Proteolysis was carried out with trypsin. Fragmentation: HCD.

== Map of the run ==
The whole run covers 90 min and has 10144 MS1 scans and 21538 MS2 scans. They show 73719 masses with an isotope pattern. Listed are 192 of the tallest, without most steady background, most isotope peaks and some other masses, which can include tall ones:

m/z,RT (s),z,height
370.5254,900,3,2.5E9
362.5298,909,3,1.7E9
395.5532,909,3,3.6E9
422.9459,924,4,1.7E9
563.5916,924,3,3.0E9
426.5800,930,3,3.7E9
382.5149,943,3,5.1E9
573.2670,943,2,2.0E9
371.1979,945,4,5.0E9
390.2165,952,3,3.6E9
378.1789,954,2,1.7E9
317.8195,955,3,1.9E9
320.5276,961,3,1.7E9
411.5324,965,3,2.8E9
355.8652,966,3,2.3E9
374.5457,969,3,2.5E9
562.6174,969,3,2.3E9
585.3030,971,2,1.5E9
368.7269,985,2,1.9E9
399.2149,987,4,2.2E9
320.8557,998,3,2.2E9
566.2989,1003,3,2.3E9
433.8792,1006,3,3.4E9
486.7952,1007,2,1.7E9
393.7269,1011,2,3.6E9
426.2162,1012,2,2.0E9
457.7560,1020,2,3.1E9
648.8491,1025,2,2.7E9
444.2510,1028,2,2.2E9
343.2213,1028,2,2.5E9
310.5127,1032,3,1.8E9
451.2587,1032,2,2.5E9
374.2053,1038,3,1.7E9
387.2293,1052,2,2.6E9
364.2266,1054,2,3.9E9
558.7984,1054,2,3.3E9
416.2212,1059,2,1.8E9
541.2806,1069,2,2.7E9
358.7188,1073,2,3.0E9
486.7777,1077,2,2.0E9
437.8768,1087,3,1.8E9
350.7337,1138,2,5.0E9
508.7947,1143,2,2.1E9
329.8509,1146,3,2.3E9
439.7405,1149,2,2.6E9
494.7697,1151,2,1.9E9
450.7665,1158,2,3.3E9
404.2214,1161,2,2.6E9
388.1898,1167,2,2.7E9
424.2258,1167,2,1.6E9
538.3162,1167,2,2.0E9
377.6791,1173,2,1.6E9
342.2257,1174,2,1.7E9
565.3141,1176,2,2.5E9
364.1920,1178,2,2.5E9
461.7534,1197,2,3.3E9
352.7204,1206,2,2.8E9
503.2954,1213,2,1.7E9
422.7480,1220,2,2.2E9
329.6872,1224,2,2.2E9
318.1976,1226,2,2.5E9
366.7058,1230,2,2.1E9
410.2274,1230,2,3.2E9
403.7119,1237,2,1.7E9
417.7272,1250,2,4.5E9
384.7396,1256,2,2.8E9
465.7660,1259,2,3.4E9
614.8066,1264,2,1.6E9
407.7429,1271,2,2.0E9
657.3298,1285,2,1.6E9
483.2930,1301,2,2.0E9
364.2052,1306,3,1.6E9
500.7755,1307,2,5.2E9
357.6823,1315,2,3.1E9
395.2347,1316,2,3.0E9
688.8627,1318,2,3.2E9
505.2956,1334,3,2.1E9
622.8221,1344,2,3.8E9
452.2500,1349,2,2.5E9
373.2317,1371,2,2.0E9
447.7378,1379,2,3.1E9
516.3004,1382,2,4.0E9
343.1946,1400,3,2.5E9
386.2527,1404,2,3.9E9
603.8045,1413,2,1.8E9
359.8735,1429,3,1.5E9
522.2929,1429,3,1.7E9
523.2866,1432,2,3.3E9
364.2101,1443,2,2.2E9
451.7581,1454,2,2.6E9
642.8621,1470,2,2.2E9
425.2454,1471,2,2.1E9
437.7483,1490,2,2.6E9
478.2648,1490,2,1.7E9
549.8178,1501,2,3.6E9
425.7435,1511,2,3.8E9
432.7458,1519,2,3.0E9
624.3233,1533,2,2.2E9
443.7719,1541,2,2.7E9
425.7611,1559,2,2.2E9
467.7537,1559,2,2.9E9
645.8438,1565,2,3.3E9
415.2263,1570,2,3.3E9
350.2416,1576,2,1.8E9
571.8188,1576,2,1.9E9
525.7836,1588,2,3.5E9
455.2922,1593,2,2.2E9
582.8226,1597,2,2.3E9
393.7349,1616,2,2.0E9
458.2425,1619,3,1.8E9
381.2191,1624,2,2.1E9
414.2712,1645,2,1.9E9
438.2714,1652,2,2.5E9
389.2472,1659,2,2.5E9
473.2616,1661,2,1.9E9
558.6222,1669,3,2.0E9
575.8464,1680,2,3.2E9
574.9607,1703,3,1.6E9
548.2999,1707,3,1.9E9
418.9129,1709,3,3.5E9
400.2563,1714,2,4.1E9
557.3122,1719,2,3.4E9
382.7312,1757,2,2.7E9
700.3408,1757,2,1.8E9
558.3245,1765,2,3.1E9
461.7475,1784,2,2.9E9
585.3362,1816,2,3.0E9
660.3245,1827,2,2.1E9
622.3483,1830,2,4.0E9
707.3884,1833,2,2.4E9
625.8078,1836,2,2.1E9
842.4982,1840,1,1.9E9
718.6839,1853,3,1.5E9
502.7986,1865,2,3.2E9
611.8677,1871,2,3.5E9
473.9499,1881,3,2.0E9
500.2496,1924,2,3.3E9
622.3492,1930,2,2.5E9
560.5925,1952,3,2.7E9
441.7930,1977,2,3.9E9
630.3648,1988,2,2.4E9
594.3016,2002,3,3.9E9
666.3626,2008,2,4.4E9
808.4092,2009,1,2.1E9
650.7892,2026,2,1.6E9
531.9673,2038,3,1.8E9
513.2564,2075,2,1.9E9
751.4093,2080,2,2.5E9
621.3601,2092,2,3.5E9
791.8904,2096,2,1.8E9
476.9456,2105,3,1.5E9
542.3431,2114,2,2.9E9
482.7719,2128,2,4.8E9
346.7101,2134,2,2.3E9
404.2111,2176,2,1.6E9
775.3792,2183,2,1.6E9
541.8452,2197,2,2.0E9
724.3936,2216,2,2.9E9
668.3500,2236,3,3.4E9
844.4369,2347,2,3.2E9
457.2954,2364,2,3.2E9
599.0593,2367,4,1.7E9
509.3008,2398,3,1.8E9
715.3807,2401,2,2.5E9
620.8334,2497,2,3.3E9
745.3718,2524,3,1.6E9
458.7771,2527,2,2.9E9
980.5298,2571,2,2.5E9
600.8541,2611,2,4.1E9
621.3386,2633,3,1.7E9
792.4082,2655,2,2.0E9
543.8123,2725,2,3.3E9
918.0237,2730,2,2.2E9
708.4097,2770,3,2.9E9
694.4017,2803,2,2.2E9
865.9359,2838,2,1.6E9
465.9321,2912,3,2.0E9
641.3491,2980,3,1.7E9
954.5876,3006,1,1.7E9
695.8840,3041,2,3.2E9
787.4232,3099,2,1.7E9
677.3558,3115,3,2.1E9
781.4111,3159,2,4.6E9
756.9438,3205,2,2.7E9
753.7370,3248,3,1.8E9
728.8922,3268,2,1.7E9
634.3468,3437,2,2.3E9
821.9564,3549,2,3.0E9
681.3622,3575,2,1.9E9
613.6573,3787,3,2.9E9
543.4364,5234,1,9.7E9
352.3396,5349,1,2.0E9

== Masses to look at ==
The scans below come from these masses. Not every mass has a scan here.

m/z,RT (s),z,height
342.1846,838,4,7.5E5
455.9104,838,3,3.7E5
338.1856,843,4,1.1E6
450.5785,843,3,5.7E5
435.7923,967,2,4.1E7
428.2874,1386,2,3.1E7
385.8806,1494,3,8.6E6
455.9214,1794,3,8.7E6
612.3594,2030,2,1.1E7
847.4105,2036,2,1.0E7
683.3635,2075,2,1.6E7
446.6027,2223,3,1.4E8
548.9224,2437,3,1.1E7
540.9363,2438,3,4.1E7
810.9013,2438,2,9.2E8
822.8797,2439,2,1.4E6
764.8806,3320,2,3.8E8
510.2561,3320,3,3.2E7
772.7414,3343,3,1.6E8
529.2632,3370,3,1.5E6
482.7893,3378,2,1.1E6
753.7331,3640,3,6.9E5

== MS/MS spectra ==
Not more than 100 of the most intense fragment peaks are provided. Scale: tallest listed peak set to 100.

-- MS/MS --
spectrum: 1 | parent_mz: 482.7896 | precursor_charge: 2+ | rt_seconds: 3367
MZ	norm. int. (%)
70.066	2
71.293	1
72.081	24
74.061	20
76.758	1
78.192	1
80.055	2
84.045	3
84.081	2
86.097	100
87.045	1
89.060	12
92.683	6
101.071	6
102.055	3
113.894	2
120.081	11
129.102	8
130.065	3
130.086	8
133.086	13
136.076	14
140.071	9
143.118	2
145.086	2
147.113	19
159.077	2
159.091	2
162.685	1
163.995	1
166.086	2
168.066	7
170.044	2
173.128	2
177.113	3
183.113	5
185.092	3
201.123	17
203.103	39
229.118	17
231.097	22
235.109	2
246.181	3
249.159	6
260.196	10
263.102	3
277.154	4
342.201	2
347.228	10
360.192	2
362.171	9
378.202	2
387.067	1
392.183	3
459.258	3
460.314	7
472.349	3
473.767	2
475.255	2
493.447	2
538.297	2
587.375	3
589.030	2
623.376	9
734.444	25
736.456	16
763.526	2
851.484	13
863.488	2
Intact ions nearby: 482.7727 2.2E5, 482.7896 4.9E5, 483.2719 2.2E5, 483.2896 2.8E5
ID: LDLYITVK
Confidence in the match: confident, 99%
Could also be: nothing close
Marked peaks: 72.081 immonium V; 74.061 immonium T; 84.081 immonium K-NH3; 86.097 immonium L/I; 129.102 y1-H2O; 130.086 y1-NH3; 136.076 immonium Y; 147.113 y1; 201.123 a2; 229.118 b2; 246.181 y2; 249.159 LY-CO internal; 277.154 LY internal; 342.201 b3; 347.228 y3; 360.192 YIT-H2O internal; 378.202 YIT internal; 392.183 DLY internal; 460.314 y4; 623.376 y5; 736.456 y6; 851.484 y7
Likely co-fragmented peptide: TEFDVILK [z=2] - 231.097 b2; 260.196 y2; 472.349 y4; 587.375 y5; 734.444 y6; 863.488 y7

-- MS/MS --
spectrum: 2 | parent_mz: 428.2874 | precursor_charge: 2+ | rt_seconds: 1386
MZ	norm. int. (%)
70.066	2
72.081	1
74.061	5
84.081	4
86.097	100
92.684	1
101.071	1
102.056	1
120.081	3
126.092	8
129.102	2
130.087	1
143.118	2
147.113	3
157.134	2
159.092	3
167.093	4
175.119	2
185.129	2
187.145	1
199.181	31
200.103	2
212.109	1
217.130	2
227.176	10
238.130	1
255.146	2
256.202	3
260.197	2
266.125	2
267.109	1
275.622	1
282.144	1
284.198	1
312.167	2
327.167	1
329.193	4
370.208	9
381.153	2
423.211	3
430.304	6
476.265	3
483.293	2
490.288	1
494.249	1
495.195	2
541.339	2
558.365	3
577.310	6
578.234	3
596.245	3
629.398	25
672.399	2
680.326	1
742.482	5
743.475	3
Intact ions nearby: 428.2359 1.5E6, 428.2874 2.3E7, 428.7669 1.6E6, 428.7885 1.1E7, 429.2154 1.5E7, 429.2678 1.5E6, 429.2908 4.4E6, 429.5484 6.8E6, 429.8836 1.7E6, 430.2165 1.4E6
ID: LLAQK(ac)LK
Confidence in the match: fairly confident, 90%
Could also be: nothing close
Marked peaks: 84.081 immonium K-NH3; 86.097 immonium L/I; 101.071 immonium Q; 126.092 immonium K(ac)-NH3; 129.102 y1-H2O; 130.087 y1-NH3; 143.118 immonium K(ac); 147.113 y1; 157.134 LA-CO internal; 185.129 LA internal; 199.181 a2; 200.103 AQ internal; 227.176 b2; 256.202 K(ac)L-CO internal; 260.197 y2; 284.198 K(ac)L internal; 370.208 AQK(ac) internal; 430.304 y3; 483.293 LAQK(ac) internal; 541.339 y4-NH3; 558.365 y4; 629.398 y5; 742.482 y6

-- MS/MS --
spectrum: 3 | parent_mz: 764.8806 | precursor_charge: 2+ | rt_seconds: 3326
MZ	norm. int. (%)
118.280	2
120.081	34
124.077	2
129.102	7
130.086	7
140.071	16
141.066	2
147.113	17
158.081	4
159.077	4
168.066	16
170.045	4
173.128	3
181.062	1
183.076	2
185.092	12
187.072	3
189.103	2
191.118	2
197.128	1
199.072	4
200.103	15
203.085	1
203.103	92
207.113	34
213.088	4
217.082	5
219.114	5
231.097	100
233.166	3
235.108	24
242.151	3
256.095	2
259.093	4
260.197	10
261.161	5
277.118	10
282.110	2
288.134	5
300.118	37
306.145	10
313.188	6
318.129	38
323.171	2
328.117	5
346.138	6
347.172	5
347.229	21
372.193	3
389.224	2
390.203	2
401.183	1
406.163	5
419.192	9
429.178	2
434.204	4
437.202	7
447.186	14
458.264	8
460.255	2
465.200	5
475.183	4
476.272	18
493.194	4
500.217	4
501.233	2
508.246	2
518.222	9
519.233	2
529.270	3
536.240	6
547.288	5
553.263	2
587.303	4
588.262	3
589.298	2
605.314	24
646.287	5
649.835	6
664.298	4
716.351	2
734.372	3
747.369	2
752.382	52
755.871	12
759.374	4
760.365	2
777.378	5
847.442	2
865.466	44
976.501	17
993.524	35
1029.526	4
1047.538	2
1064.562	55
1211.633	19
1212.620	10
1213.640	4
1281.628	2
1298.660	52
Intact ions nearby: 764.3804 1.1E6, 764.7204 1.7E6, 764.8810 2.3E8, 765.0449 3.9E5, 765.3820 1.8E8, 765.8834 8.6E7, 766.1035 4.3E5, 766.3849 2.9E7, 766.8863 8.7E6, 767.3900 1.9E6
ID: TESFAQLFEESLK
Confidence in the match: confident, 99%
Could also be: nothing close
Marked peaks: 120.081 immonium F; 129.102 y1-H2O; 130.086 y1-NH3; 147.113 y1; 191.118 FA-CO internal; 199.072 ES-H2O internal; 200.103 AQ internal; 203.103 a2; 207.113 SF-CO internal; 213.088 b2-H2O; 217.082 ES internal; 219.114 FA internal; 231.097 b2; 233.166 LF-CO internal; 235.108 SF internal; 242.151 QL internal; 259.093 EE internal; 260.197 y2; 261.161 LF internal; 277.118 FE internal; 288.134 SFA-H2O internal; 300.118 b3-H2O; 306.145 SFA internal; 313.188 AQL internal; 318.129 b3; 347.172 FAQ internal; 347.229 y3; 372.193 LFE-H2O internal; 390.203 LFE internal; 406.163 FEE internal; 434.204 SFAQ internal; 437.202 a4; 447.186 b4-H2O; 458.264 y4-H2O; 460.255 FAQL internal; 465.200 b4; 476.272 y4; 493.194 FEES internal; 518.222 b5-H2O; 536.240 b5; 587.303 y5-H2O; 605.314 y5; 646.287 b6-H2O; 649.835 y11²⁺; 664.298 b6; 734.372 y6-H2O; 752.382 y6; 755.871 p-H2O²⁺; 759.374 b7-H2O; 777.378 b7; 865.466 y7; 976.501 y8-NH3; 993.524 y8; 1047.538 y9-NH3; 1064.562 y9; 1211.633 y10; 1281.628 y11-NH3; 1298.660 y11

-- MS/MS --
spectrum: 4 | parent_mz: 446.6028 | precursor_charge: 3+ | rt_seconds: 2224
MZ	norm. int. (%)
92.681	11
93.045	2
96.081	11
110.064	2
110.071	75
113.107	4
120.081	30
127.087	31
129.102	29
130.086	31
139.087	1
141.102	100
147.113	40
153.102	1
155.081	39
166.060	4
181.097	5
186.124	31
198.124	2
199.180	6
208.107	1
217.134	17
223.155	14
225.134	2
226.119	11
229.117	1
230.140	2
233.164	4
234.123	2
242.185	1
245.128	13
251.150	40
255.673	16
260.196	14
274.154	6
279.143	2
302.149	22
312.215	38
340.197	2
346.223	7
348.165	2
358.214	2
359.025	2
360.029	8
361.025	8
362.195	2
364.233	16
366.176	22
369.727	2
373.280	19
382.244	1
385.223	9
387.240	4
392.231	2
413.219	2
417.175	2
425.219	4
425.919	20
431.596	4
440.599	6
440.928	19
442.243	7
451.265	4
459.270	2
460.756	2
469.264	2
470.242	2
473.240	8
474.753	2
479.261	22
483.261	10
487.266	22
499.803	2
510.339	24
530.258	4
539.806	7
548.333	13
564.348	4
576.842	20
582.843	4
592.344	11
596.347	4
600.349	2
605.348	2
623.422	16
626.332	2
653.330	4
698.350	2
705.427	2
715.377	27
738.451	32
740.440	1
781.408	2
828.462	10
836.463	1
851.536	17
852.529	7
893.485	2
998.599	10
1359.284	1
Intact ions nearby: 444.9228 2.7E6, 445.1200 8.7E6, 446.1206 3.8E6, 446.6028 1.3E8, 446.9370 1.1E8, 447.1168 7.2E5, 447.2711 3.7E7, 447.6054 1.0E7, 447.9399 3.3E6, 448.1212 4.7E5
ID: (cam)-KGPFIDLHLLK
Confidence in the match: tentative, 40%
Could also be: K(cam)GPFIDLHLLK, doubtful, 30%; anything else, doubtful, 30%
The fragments leave the site open.
Marked peaks, taking the likeliest candidate: 110.071 immonium H; 120.081 immonium F; 127.087 GP-CO internal; 129.102 y1-H2O; 130.086 y1-NH3; 147.113 y1; 155.081 GP internal; 186.124 b1; 217.134 PF-CO internal; 223.155 LH-CO internal; 225.134 b2-H2O; 226.119 b2-NH3; 229.117 ID internal; 242.185 y2-H2O; 245.128 PF internal; 251.150 LH internal; 255.673 y4²⁺; 260.196 y2; 302.149 GPF internal; 312.215 y5²⁺; 340.197 b3; 358.214 PFI internal; 364.233 LHL internal; 366.176 DLH internal; 369.727 y6²⁺; 373.280 y3; 440.599 p-H2O³⁺; 440.928 p-NH3³⁺; 459.270 a4; 470.242 b4-NH3; 473.240 PFID internal; 474.753 b8-NH3²⁺; 479.261 IDLH internal; 483.261 b8²⁺; 487.266 b4; 499.803 y8²⁺; 510.339 y4; 539.806 b9²⁺; 548.333 y9²⁺; 576.842 y10²⁺; 596.347 b10²⁺; 600.349 b5; 623.422 y5; 698.350 b6-NH3; 715.377 b6; 738.451 y6; 828.462 b7; 851.536 y7; 998.599 y8

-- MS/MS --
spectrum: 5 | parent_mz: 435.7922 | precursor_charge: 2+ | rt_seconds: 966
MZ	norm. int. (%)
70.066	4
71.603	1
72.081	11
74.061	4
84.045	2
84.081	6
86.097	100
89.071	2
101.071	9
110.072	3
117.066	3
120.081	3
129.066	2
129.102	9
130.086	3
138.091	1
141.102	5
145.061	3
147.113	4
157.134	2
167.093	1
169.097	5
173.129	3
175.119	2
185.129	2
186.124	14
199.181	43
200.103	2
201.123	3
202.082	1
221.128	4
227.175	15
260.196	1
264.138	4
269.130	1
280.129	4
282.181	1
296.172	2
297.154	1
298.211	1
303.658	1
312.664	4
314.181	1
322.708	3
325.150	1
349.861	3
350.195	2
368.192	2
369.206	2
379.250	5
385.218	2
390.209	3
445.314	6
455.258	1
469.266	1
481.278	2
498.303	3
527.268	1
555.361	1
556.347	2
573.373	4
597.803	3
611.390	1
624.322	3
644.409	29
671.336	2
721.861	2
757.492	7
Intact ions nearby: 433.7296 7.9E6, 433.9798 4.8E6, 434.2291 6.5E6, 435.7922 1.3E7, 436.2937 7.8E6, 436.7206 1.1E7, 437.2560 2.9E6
Compared with scan 2, this peptide measures about 15.01 Da heavier. Recurring here: scan 2's b2, y1 and y2. Shifted by that mass: that scan's y3 to 445.314, y4 to 573.373, y5 to 644.409, y6 to 757.492.
ID: LLAQK(cam)LK
Confidence in the match: fairly confident, 90%
Could also be: nothing close
Marked peaks: 84.045 immonium Q-NH3; 84.081 immonium K-NH3; 86.097 immonium L/I; 101.071 immonium Q; 129.102 y1-H2O; 130.086 y1-NH3; 147.113 y1; 157.134 LA-CO internal; 185.129 LA internal; 199.181 a2; 200.103 AQ internal; 227.175 b2; 260.196 y2; 298.211 b3; 314.181 QK(cam) internal; 322.708 y5²⁺; 379.250 y6²⁺; 385.218 AQK(cam) internal; 445.314 y3; 498.303 LAQK(cam) internal; 555.361 y4-H2O; 556.347 y4-NH3; 573.373 y4; 611.390 b5; 644.409 y5; 757.492 y6

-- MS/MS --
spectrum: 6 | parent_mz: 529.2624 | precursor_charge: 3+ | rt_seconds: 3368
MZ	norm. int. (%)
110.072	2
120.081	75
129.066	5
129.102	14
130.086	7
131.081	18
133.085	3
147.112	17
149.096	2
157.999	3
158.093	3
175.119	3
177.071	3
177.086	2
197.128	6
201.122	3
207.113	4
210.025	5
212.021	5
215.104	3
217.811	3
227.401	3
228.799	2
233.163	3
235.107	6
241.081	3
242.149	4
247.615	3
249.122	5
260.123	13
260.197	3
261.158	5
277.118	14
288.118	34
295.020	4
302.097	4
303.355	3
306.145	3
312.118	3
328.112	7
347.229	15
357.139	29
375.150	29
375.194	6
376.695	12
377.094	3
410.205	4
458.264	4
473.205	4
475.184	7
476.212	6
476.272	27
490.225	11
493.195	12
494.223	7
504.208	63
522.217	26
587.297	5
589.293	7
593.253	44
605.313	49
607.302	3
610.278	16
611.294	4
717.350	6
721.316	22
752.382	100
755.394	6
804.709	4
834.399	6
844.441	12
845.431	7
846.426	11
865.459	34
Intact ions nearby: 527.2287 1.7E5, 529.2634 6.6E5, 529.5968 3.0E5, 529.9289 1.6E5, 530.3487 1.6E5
Compared with scan 3, the neutral mass is about 57.02 Da heavier. Recurring here: scan 3's y1, y2, y3, y4, y5, y6 and y7. Shifted by that mass: scan 3's b2 to 288.118, b3 to 375.150, b4 to 522.217, b5 to 593.253, b6 to 721.316.
ID: (cam)-TESFAQLFEESLK
Confidence in the match: leaning, 75%
Could also be: anything else, doubtful, 25%
Marked peaks: 120.081 immonium F; 129.102 y1-H2O; 130.086 y1-NH3; 131.081 a1; 147.112 y1; 201.122 SL internal; 207.113 SF-CO internal; 233.163 LF-CO internal; 235.107 SF internal; 242.149 QL internal; 249.122 FE-CO internal; 260.123 a2; 260.197 y2; 261.158 LF internal; 277.118 FE internal; 288.118 b2; 306.145 SFA internal; 347.229 y3; 357.139 b3-H2O; 375.150 b3; 376.695 y6²⁺; 458.264 y4-H2O; 476.272 y4; 493.195 FEES internal; 494.223 a4; 504.208 b4-H2O; 522.217 b4; 587.297 y5-H2O; 593.253 b5; 605.313 y5; 721.316 b6; 752.382 y6; 834.399 b7; 865.459 y7

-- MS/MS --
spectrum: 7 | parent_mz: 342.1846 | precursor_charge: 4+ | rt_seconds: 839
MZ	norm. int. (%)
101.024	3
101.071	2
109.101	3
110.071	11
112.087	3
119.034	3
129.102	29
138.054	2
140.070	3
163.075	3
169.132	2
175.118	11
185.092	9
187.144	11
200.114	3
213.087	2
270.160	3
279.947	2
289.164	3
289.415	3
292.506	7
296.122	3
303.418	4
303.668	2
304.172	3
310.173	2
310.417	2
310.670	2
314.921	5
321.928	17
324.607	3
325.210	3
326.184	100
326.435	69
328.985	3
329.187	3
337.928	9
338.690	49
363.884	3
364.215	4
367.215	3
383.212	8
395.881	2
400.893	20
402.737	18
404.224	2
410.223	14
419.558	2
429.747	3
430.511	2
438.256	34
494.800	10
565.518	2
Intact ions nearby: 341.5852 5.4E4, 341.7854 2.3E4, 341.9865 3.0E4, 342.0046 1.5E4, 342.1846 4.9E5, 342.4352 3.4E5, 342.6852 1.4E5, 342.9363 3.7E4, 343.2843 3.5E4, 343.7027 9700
ID: M(ox)ETIAKHRHAR
Confidence in the match: confident, 99%
Could also be: nothing close
Marked peaks: 110.071 immonium H; 112.087 immonium R-NH3; 175.118 y1; 213.087 b2-CH4SO; 270.160 y4²⁺; 292.506 y7³⁺; 326.184 p-CH4SO⁴⁺; 326.435 p-CH4SO⁴⁺+i; 337.928 p-NH3⁴⁺; 338.690 y5²⁺; 363.884 y9³⁺; 364.215 y9³⁺+i; 383.212 y3; 402.737 y6²⁺; 429.747 y7-NH3²⁺; 438.256 y7²⁺; 494.800 y8²⁺

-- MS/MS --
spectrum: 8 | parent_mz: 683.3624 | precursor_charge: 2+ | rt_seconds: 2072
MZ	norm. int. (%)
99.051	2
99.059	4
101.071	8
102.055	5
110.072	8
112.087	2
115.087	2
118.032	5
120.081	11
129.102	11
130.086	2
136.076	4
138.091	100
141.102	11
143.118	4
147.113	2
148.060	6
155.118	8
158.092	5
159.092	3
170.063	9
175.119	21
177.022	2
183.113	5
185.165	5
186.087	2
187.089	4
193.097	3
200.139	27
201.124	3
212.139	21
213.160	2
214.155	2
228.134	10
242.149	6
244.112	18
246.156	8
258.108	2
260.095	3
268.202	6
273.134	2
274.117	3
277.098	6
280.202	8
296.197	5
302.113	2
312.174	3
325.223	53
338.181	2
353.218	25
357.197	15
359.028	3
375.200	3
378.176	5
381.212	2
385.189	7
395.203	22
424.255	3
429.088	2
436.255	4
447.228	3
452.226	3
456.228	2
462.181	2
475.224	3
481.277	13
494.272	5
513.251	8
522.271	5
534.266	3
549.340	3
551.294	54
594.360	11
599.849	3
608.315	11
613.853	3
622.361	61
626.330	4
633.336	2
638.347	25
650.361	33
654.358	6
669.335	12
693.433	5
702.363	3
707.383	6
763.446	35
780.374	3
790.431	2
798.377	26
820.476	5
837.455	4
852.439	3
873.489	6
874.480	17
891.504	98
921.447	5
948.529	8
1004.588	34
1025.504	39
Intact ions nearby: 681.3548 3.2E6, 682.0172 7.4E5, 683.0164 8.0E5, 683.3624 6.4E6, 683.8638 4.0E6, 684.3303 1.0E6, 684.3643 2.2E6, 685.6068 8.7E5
ID: METIAKH(ox)RHAR
Confidence in the match: doubtful, 25%
Could also be: METIAKHRH(ox)AR, doubtful, 25%; anything else, tentative, 50%
The fragments leave the site open.
Marked peaks, taking the likeliest candidate: 102.055 immonium E; 110.072 immonium H; 112.087 immonium R-NH3; 158.092 y1-NH3; 175.119 y1; 246.156 y2; 338.181 y5-NH3²⁺; 447.228 a4; 475.224 b4; 820.476 y6; 874.480 y7-NH3; 891.504 y7; 1004.588 y8

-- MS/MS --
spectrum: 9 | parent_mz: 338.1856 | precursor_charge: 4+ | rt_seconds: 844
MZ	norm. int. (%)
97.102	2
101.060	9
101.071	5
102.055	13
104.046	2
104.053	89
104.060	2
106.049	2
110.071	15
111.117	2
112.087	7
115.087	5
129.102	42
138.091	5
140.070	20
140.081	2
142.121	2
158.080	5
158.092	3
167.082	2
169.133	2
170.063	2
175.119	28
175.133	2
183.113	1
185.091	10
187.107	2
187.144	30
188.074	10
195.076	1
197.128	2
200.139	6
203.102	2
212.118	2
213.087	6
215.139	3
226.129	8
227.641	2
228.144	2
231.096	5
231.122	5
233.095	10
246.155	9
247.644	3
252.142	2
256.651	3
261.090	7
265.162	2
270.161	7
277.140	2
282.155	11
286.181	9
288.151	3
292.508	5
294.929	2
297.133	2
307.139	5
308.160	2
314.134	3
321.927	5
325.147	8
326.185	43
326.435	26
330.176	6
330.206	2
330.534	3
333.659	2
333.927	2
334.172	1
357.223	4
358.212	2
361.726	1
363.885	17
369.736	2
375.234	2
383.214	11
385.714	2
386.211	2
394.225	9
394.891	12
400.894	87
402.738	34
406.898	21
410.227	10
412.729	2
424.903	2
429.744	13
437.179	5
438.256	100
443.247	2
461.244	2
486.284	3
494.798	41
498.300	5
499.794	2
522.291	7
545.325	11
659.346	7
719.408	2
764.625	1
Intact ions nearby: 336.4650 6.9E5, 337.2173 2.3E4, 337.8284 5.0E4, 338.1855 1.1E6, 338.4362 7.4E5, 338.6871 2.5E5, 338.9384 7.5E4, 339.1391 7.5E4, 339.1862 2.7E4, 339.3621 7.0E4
Against scan 7, this peptide measures about 16.00 Da lighter. The peaks in common include scan 7's y1, y3, y4²⁺, y6²⁺, y7²⁺, y7³⁺, y8²⁺ and y9³⁺.
ID: METIAKHRHAR
Confidence in the match: confident, 99%
Could also be: nothing close
Marked peaks: 102.055 immonium E; 104.053 immonium M; 110.071 immonium H; 112.087 immonium R-NH3; 158.092 y1-NH3; 175.119 y1; 187.144 TI-CO internal; 197.128 TI-H2O internal; 200.139 AK internal; 203.102 ET-CO internal; 213.087 ET-H2O internal; 215.139 TI internal; 226.129 y5³⁺; 228.144 y2-H2O; 231.096 ET internal; 233.095 a2; 246.155 y2; 261.090 b2; 270.161 y4²⁺; 292.508 y7³⁺; 330.176 y5-NH3²⁺; 333.927 p-NH3⁴⁺; 363.885 y9³⁺; 383.214 y3; 394.225 y6-NH3²⁺; 402.738 y6²⁺; 406.898 y10³⁺; 429.744 y7-NH3²⁺; 438.256 y7²⁺; 486.284 y8-NH3²⁺; 494.798 y8²⁺; 522.291 y4-NH3; 545.325 y9²⁺; 659.346 y5-NH3

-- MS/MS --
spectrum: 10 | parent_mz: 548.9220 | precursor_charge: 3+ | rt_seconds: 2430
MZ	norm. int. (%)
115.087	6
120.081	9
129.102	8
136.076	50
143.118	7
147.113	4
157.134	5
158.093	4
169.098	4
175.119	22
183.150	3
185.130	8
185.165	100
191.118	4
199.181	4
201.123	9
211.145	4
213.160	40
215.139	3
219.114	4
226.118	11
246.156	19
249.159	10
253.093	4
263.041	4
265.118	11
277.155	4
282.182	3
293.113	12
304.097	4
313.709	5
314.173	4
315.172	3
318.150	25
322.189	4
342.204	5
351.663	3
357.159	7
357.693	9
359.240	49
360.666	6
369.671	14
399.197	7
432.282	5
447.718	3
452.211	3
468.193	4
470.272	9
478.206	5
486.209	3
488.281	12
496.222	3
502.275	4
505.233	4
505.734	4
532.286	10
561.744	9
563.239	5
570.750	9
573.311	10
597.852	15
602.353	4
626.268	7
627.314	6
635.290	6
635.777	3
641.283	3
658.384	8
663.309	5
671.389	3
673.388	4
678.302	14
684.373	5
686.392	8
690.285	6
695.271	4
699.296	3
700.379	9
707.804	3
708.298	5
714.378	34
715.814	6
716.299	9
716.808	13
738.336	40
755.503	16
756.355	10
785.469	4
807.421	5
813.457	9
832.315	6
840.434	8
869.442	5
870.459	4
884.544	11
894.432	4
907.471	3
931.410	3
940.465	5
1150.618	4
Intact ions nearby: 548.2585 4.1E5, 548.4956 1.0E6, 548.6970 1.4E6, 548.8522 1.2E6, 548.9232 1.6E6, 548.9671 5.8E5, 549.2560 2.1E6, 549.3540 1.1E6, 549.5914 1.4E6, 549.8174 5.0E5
ID: VLYEMDGVPEELAR plus an aluminium ion in place of three protons (+23.958 Da), site not determined
Confidence in the match: fairly confident, 90%
Could also be: nothing close
Marked peaks: 136.076 immonium Y; 157.134 LA-CO internal; 158.093 y1-NH3; 175.119 y1; 185.130 LA internal; 185.165 a2; 213.160 b2; 246.156 y2; 249.159 LY-CO internal; 265.118 YE-CO internal; 277.155 LY internal; 293.113 YE internal; 304.097 MDG internal; 314.173 ELA internal; 359.240 y3; 360.666 y6-H2O²⁺; 369.671 y6²⁺; 447.718 y8²⁺; 470.272 y4-H2O; 478.206 y12³⁺; 488.281 y4; 496.222 y9-H2O²⁺; 505.233 y9²⁺; 505.734 y9²⁺+i; 561.744 y10-H2O²⁺; 570.750 y10²⁺; 626.268 y11-H2O²⁺; 641.283 y5; 707.804 y12-H2O²⁺; 716.808 y12²⁺; 738.336 y6; 894.432 y8

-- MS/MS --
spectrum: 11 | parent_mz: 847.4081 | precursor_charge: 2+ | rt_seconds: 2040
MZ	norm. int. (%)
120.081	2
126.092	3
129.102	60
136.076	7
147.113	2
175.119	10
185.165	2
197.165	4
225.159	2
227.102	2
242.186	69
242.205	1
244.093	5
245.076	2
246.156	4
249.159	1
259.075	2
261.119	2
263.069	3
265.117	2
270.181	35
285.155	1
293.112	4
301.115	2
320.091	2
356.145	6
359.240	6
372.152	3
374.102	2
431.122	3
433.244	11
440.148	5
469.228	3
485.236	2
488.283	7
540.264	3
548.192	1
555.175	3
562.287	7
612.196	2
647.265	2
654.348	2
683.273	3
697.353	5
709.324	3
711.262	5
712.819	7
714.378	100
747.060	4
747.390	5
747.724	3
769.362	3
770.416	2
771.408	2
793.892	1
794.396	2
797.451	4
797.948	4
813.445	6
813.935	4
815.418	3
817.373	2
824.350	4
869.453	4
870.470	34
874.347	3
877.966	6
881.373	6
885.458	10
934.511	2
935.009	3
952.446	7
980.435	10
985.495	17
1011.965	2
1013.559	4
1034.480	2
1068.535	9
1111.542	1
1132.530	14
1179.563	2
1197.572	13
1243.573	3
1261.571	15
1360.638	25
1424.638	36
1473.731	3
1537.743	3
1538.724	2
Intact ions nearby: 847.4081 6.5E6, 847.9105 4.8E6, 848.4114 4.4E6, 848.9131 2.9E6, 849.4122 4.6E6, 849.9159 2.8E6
Compared with scan 10, this peptide measures about 49.06 Da heavier. Shared peaks include scan 10's y1, y2, y3 and y4.
ID: (cam)-VLYEM(ox)DGVPEELAR
Confidence in the match: leaning, 80%
Could also be: anything else, doubtful, 20%
Marked peaks: 129.102 a1; 136.076 immonium Y; 175.119 y1; 227.102 PE internal; 242.186 a2; 246.156 y2; 263.069 M(ox)D internal; 265.117 YE-CO internal; 270.181 b2; 293.112 YE internal; 320.091 M(ox)DG internal; 356.145 PEE internal; 359.240 y3; 433.244 b3; 440.148 YEM(ox) internal; 469.228 PEEL internal; 488.283 y4; 540.264 PEELA internal; 555.175 YEM(ox)D internal; 562.287 b4; 697.353 y6-NH3; 709.324 b5; 712.819 y12²⁺; 714.378 y6; 769.362 y13²⁺; 813.445 y7; 817.373 b7-CH4SO; 824.350 b6; 870.470 y8; 881.373 b7; 952.446 a8; 980.435 b8; 985.495 y9; 1068.535 y10-CH4SO; 1132.530 y10; 1197.572 y11-CH4SO; 1243.573 y11-H2O; 1261.571 y11; 1360.638 y12-CH4SO; 1424.638 y12; 1473.731 y13-CH4SO

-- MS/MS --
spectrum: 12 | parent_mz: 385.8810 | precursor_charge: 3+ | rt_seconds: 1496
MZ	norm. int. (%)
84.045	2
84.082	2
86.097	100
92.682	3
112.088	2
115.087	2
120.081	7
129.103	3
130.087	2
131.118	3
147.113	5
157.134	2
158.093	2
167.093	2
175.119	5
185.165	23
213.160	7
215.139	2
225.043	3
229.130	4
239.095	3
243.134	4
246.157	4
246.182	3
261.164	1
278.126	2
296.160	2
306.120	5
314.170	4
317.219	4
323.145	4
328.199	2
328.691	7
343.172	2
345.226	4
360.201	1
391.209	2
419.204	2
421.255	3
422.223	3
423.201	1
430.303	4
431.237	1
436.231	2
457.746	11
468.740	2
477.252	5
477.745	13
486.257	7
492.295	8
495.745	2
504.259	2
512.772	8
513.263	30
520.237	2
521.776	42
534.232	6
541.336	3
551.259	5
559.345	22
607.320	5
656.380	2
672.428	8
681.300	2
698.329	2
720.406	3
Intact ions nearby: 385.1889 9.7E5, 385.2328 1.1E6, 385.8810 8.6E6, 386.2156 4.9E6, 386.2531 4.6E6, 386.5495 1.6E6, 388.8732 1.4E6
ID: LQH(cam)IDFVRA
Confidence in the match: leaning, 75%
Could also be: anything else, doubtful, 25%
Marked peaks: 84.045 immonium Q-NH3; 86.097 immonium L/I; 112.088 immonium R-NH3; 120.081 immonium F; 229.130 y2-NH3; 246.157 y2; 323.145 QH(cam) internal; 328.199 y3-NH3; 345.226 y3; 419.204 b3-NH3; 423.201 H(cam)ID internal; 436.231 b3; 457.746 y7²⁺; 492.295 y4; 512.772 y8-H2O²⁺; 513.263 y8-NH3²⁺; 521.776 y8²⁺; 551.259 QH(cam)ID internal; 607.320 y5; 720.406 y6

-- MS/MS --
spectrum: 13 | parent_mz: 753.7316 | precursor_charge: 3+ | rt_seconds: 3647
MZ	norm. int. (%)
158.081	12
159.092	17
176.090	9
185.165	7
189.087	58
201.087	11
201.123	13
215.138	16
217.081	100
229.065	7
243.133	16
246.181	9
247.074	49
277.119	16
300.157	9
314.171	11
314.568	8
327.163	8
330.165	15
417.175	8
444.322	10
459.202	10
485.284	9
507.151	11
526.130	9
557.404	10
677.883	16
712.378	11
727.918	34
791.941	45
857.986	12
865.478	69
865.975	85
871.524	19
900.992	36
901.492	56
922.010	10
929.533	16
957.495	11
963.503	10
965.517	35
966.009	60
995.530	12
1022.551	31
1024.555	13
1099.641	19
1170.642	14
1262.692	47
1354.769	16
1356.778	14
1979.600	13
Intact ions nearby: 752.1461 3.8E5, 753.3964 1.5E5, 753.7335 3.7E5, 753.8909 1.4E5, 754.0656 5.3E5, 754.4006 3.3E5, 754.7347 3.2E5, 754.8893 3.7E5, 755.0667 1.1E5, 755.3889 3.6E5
ID: SELEAFEVALENVRPTVEVK
Confidence in the match: fairly confident, 90%
Could also be: nothing close
Marked peaks: 189.087 a2; 217.081 b2; 246.181 y2; 300.157 EVA internal; 314.171 LEA internal; 330.165 b3; 459.202 b4; 677.883 y12²⁺; 791.941 y14²⁺; 865.478 y15²⁺; 865.975 y15²⁺+i; 900.992 y16²⁺; 901.492 y16²⁺+i; 965.517 y17²⁺; 1170.642 y10; 1354.769 y12

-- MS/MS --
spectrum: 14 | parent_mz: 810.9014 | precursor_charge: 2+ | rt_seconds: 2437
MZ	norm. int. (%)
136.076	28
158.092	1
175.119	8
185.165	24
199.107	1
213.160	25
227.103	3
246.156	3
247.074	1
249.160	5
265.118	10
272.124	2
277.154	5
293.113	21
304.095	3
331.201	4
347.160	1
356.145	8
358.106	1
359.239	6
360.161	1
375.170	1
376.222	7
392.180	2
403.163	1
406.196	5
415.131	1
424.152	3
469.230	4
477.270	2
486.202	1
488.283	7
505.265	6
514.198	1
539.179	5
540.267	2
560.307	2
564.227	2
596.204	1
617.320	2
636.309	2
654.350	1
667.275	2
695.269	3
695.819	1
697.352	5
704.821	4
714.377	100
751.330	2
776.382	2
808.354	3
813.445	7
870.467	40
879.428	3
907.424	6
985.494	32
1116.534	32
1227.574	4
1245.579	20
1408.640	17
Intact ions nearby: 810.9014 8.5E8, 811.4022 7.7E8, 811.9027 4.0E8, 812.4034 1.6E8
Relative to scan 10, this peptide measures about 23.96 Da lighter. The peaks in common include scan 10's b2, y1, y2, y3 and y4. Shifted by that mass, divided by the ion's charge: scan 10's y5 to 617.320, y6 to 714.377, y8 to 870.467, y12²⁺ to 704.821.
ID: VLYEMDGVPEELAR
Confidence in the match: confident, 99%
Could also be: nothing close
Marked peaks: 136.076 immonium Y; 158.092 y1-NH3; 175.119 y1; 185.165 a2; 199.107 PE-CO internal; 213.160 b2; 227.103 PE internal; 246.156 y2; 247.074 MD internal; 249.160 LY-CO internal; 265.118 YE-CO internal; 272.124 DGV internal; 277.154 LY internal; 293.113 YE internal; 304.095 MDG internal; 356.145 PEE internal; 359.239 y3; 376.222 b3; 403.163 MDGV internal; 406.196 LYE internal; 424.152 YEM internal; 469.230 PEEL internal; 477.270 a4; 488.283 y4; 505.265 b4; 539.179 YEMD internal; 540.267 PEELA internal; 617.320 y5; 636.309 b5; 695.819 y12-H2O²⁺; 697.352 y6-NH3; 704.821 y12²⁺; 714.377 y6; 751.330 b6; 808.354 b7; 813.445 y7; 870.467 y8; 879.428 a8; 907.424 b8; 985.494 y9; 1116.534 y10; 1227.574 y11-H2O; 1245.579 y11; 1408.640 y12

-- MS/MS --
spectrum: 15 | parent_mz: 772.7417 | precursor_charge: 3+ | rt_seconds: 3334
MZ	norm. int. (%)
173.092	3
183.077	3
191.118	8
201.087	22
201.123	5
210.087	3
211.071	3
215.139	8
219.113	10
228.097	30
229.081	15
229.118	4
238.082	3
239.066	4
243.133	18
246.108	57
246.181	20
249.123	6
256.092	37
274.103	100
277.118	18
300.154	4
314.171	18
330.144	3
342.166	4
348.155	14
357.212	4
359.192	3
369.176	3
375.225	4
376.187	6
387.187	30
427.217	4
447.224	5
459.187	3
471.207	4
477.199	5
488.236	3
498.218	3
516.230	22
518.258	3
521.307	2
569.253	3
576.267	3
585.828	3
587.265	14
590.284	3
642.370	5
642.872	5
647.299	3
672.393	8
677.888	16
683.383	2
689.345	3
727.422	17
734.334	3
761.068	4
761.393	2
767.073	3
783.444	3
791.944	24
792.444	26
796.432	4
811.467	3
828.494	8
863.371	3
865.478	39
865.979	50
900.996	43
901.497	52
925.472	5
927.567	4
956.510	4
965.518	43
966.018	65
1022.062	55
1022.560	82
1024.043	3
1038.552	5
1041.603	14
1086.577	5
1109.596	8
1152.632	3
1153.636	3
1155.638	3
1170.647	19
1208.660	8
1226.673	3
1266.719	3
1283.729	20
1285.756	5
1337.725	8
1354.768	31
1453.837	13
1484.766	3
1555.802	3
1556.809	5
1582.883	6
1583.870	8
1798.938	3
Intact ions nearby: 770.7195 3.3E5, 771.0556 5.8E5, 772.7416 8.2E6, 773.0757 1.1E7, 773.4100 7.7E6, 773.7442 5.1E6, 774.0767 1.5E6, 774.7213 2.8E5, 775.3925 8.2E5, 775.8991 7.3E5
Against scan 13, the neutral mass is about 57.03 Da heavier. The peaks in common include scan 13's y2, y10, y12, y12²⁺, y14²⁺, y15²⁺, y16²⁺ and y17²⁺. Shifted by that mass: scan 13's b3 to 387.187, b4 to 516.230.
ID: (cam)-SELEAFEVALENVRPTVEVK
Confidence in the match: leaning, 80%
Could also be: SE(cam)LEAFEVALENVRPTVEVK, doubtful, 5%; anything else, doubtful, 15%
The fragments leave the site open.
Marked peaks, taking the likeliest candidate: 173.092 EA-CO internal; 183.077 EA-H2O internal; 191.118 AF-CO internal; 201.087 EA internal; 201.123 TV internal; 215.139 EL-CO internal; 219.113 AF internal; 229.118 EV internal; 243.133 EL internal; 246.108 a2; 246.181 y2; 249.123 FE-CO internal; 256.092 b2-H2O; 274.103 b2; 277.118 FE internal; 300.154 EVA internal; 314.171 LEA internal; 330.144 EAF-H2O internal; 348.155 EAF internal; 357.212 y3-H2O; 359.192 a3; 369.176 b3-H2O; 375.225 y3; 376.187 FEV internal; 387.187 b3; 427.217 PTVE internal; 447.224 AFEV internal; 477.199 EAFE internal; 488.236 a4; 498.218 b4-H2O; 516.230 b4; 521.307 y9²⁺; 569.253 b5-H2O; 585.828 y10²⁺; 587.265 b5; 642.370 y11²⁺; 642.872 y11²⁺+i; 672.393 y6; 677.888 y12²⁺; 727.422 y13²⁺; 734.334 b6; 791.944 y14²⁺; 792.444 y14²⁺+i; 811.467 y7-NH3; 828.494 y7; 863.371 b7; 865.478 y15²⁺; 865.979 y15²⁺+i; 900.996 y16²⁺; 901.497 y16²⁺+i; 927.567 y8; 956.510 y17-H2O²⁺; 965.518 y17²⁺; 966.018 y17²⁺+i; 1022.062 y18²⁺; 1022.560 y18²⁺+i; 1041.603 y9; 1086.577 y19²⁺; 1152.632 y10-H2O; 1153.636 y10-H2O+i; 1170.647 y10; 1283.729 y11; 1354.768 y12; 1453.837 y13; 1582.883 y14

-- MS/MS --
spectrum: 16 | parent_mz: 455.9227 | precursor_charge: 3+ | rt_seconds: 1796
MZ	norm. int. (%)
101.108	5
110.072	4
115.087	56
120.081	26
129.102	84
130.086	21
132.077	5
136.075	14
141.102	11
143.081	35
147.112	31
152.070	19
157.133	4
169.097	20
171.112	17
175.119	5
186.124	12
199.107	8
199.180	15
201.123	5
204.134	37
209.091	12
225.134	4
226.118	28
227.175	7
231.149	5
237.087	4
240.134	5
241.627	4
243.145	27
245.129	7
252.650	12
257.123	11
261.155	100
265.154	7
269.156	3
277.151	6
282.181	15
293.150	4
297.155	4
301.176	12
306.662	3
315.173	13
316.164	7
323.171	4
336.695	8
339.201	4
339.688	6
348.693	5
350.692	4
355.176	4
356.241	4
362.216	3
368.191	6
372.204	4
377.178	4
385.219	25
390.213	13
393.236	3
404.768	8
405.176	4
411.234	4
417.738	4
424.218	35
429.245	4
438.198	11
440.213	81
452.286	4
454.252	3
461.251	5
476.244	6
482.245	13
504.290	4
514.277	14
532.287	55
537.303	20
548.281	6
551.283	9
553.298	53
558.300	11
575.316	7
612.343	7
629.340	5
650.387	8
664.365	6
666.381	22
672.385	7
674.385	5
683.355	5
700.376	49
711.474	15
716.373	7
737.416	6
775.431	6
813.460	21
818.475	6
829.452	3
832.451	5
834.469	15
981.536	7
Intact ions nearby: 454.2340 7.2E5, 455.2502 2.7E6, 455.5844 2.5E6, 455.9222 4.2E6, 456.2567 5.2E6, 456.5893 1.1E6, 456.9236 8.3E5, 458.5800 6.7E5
ID: no peptide assigned

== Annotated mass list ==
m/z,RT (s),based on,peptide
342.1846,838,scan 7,M(ox)ETIAKHRHAR
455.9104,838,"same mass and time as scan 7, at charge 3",M(ox)ETIAKHRHAR
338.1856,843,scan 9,METIAKHRHAR
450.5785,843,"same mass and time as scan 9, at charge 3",METIAKHRHAR
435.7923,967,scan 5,LLAQK(cam)LK
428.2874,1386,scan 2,LLAQK(ac)LK
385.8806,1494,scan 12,LQH(cam)IDFVRA (uncertain)
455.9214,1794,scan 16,no label
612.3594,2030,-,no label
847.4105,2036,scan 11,(cam)-VLYEM(ox)DGVPEELAR (uncertain)
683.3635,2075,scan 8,METIAKH(ox)RHAR (only a guess)
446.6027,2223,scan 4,(cam)-KGPFIDLHLLK (only a guess)
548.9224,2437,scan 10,"VLYEMDGVPEELAR, carrying an aluminium ion in place of three protons (+23.958 Da) at an undetermined site"
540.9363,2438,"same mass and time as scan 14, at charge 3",VLYEMDGVPEELAR
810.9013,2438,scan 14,VLYEMDGVPEELAR
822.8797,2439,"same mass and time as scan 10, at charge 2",VLYEMDGVPEELAR with an aluminium ion in place of three protons (+23.958 Da); the site is not settled
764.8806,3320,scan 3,TESFAQLFEESLK
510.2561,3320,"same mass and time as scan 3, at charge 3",TESFAQLFEESLK
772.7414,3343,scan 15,(cam)-SELEAFEVALENVRPTVEVK (site uncertain)
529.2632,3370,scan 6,(cam)-TESFAQLFEESLK (uncertain)
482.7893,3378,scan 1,LDLYITVK
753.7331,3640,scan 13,SELEAFEVALENVRPTVEVK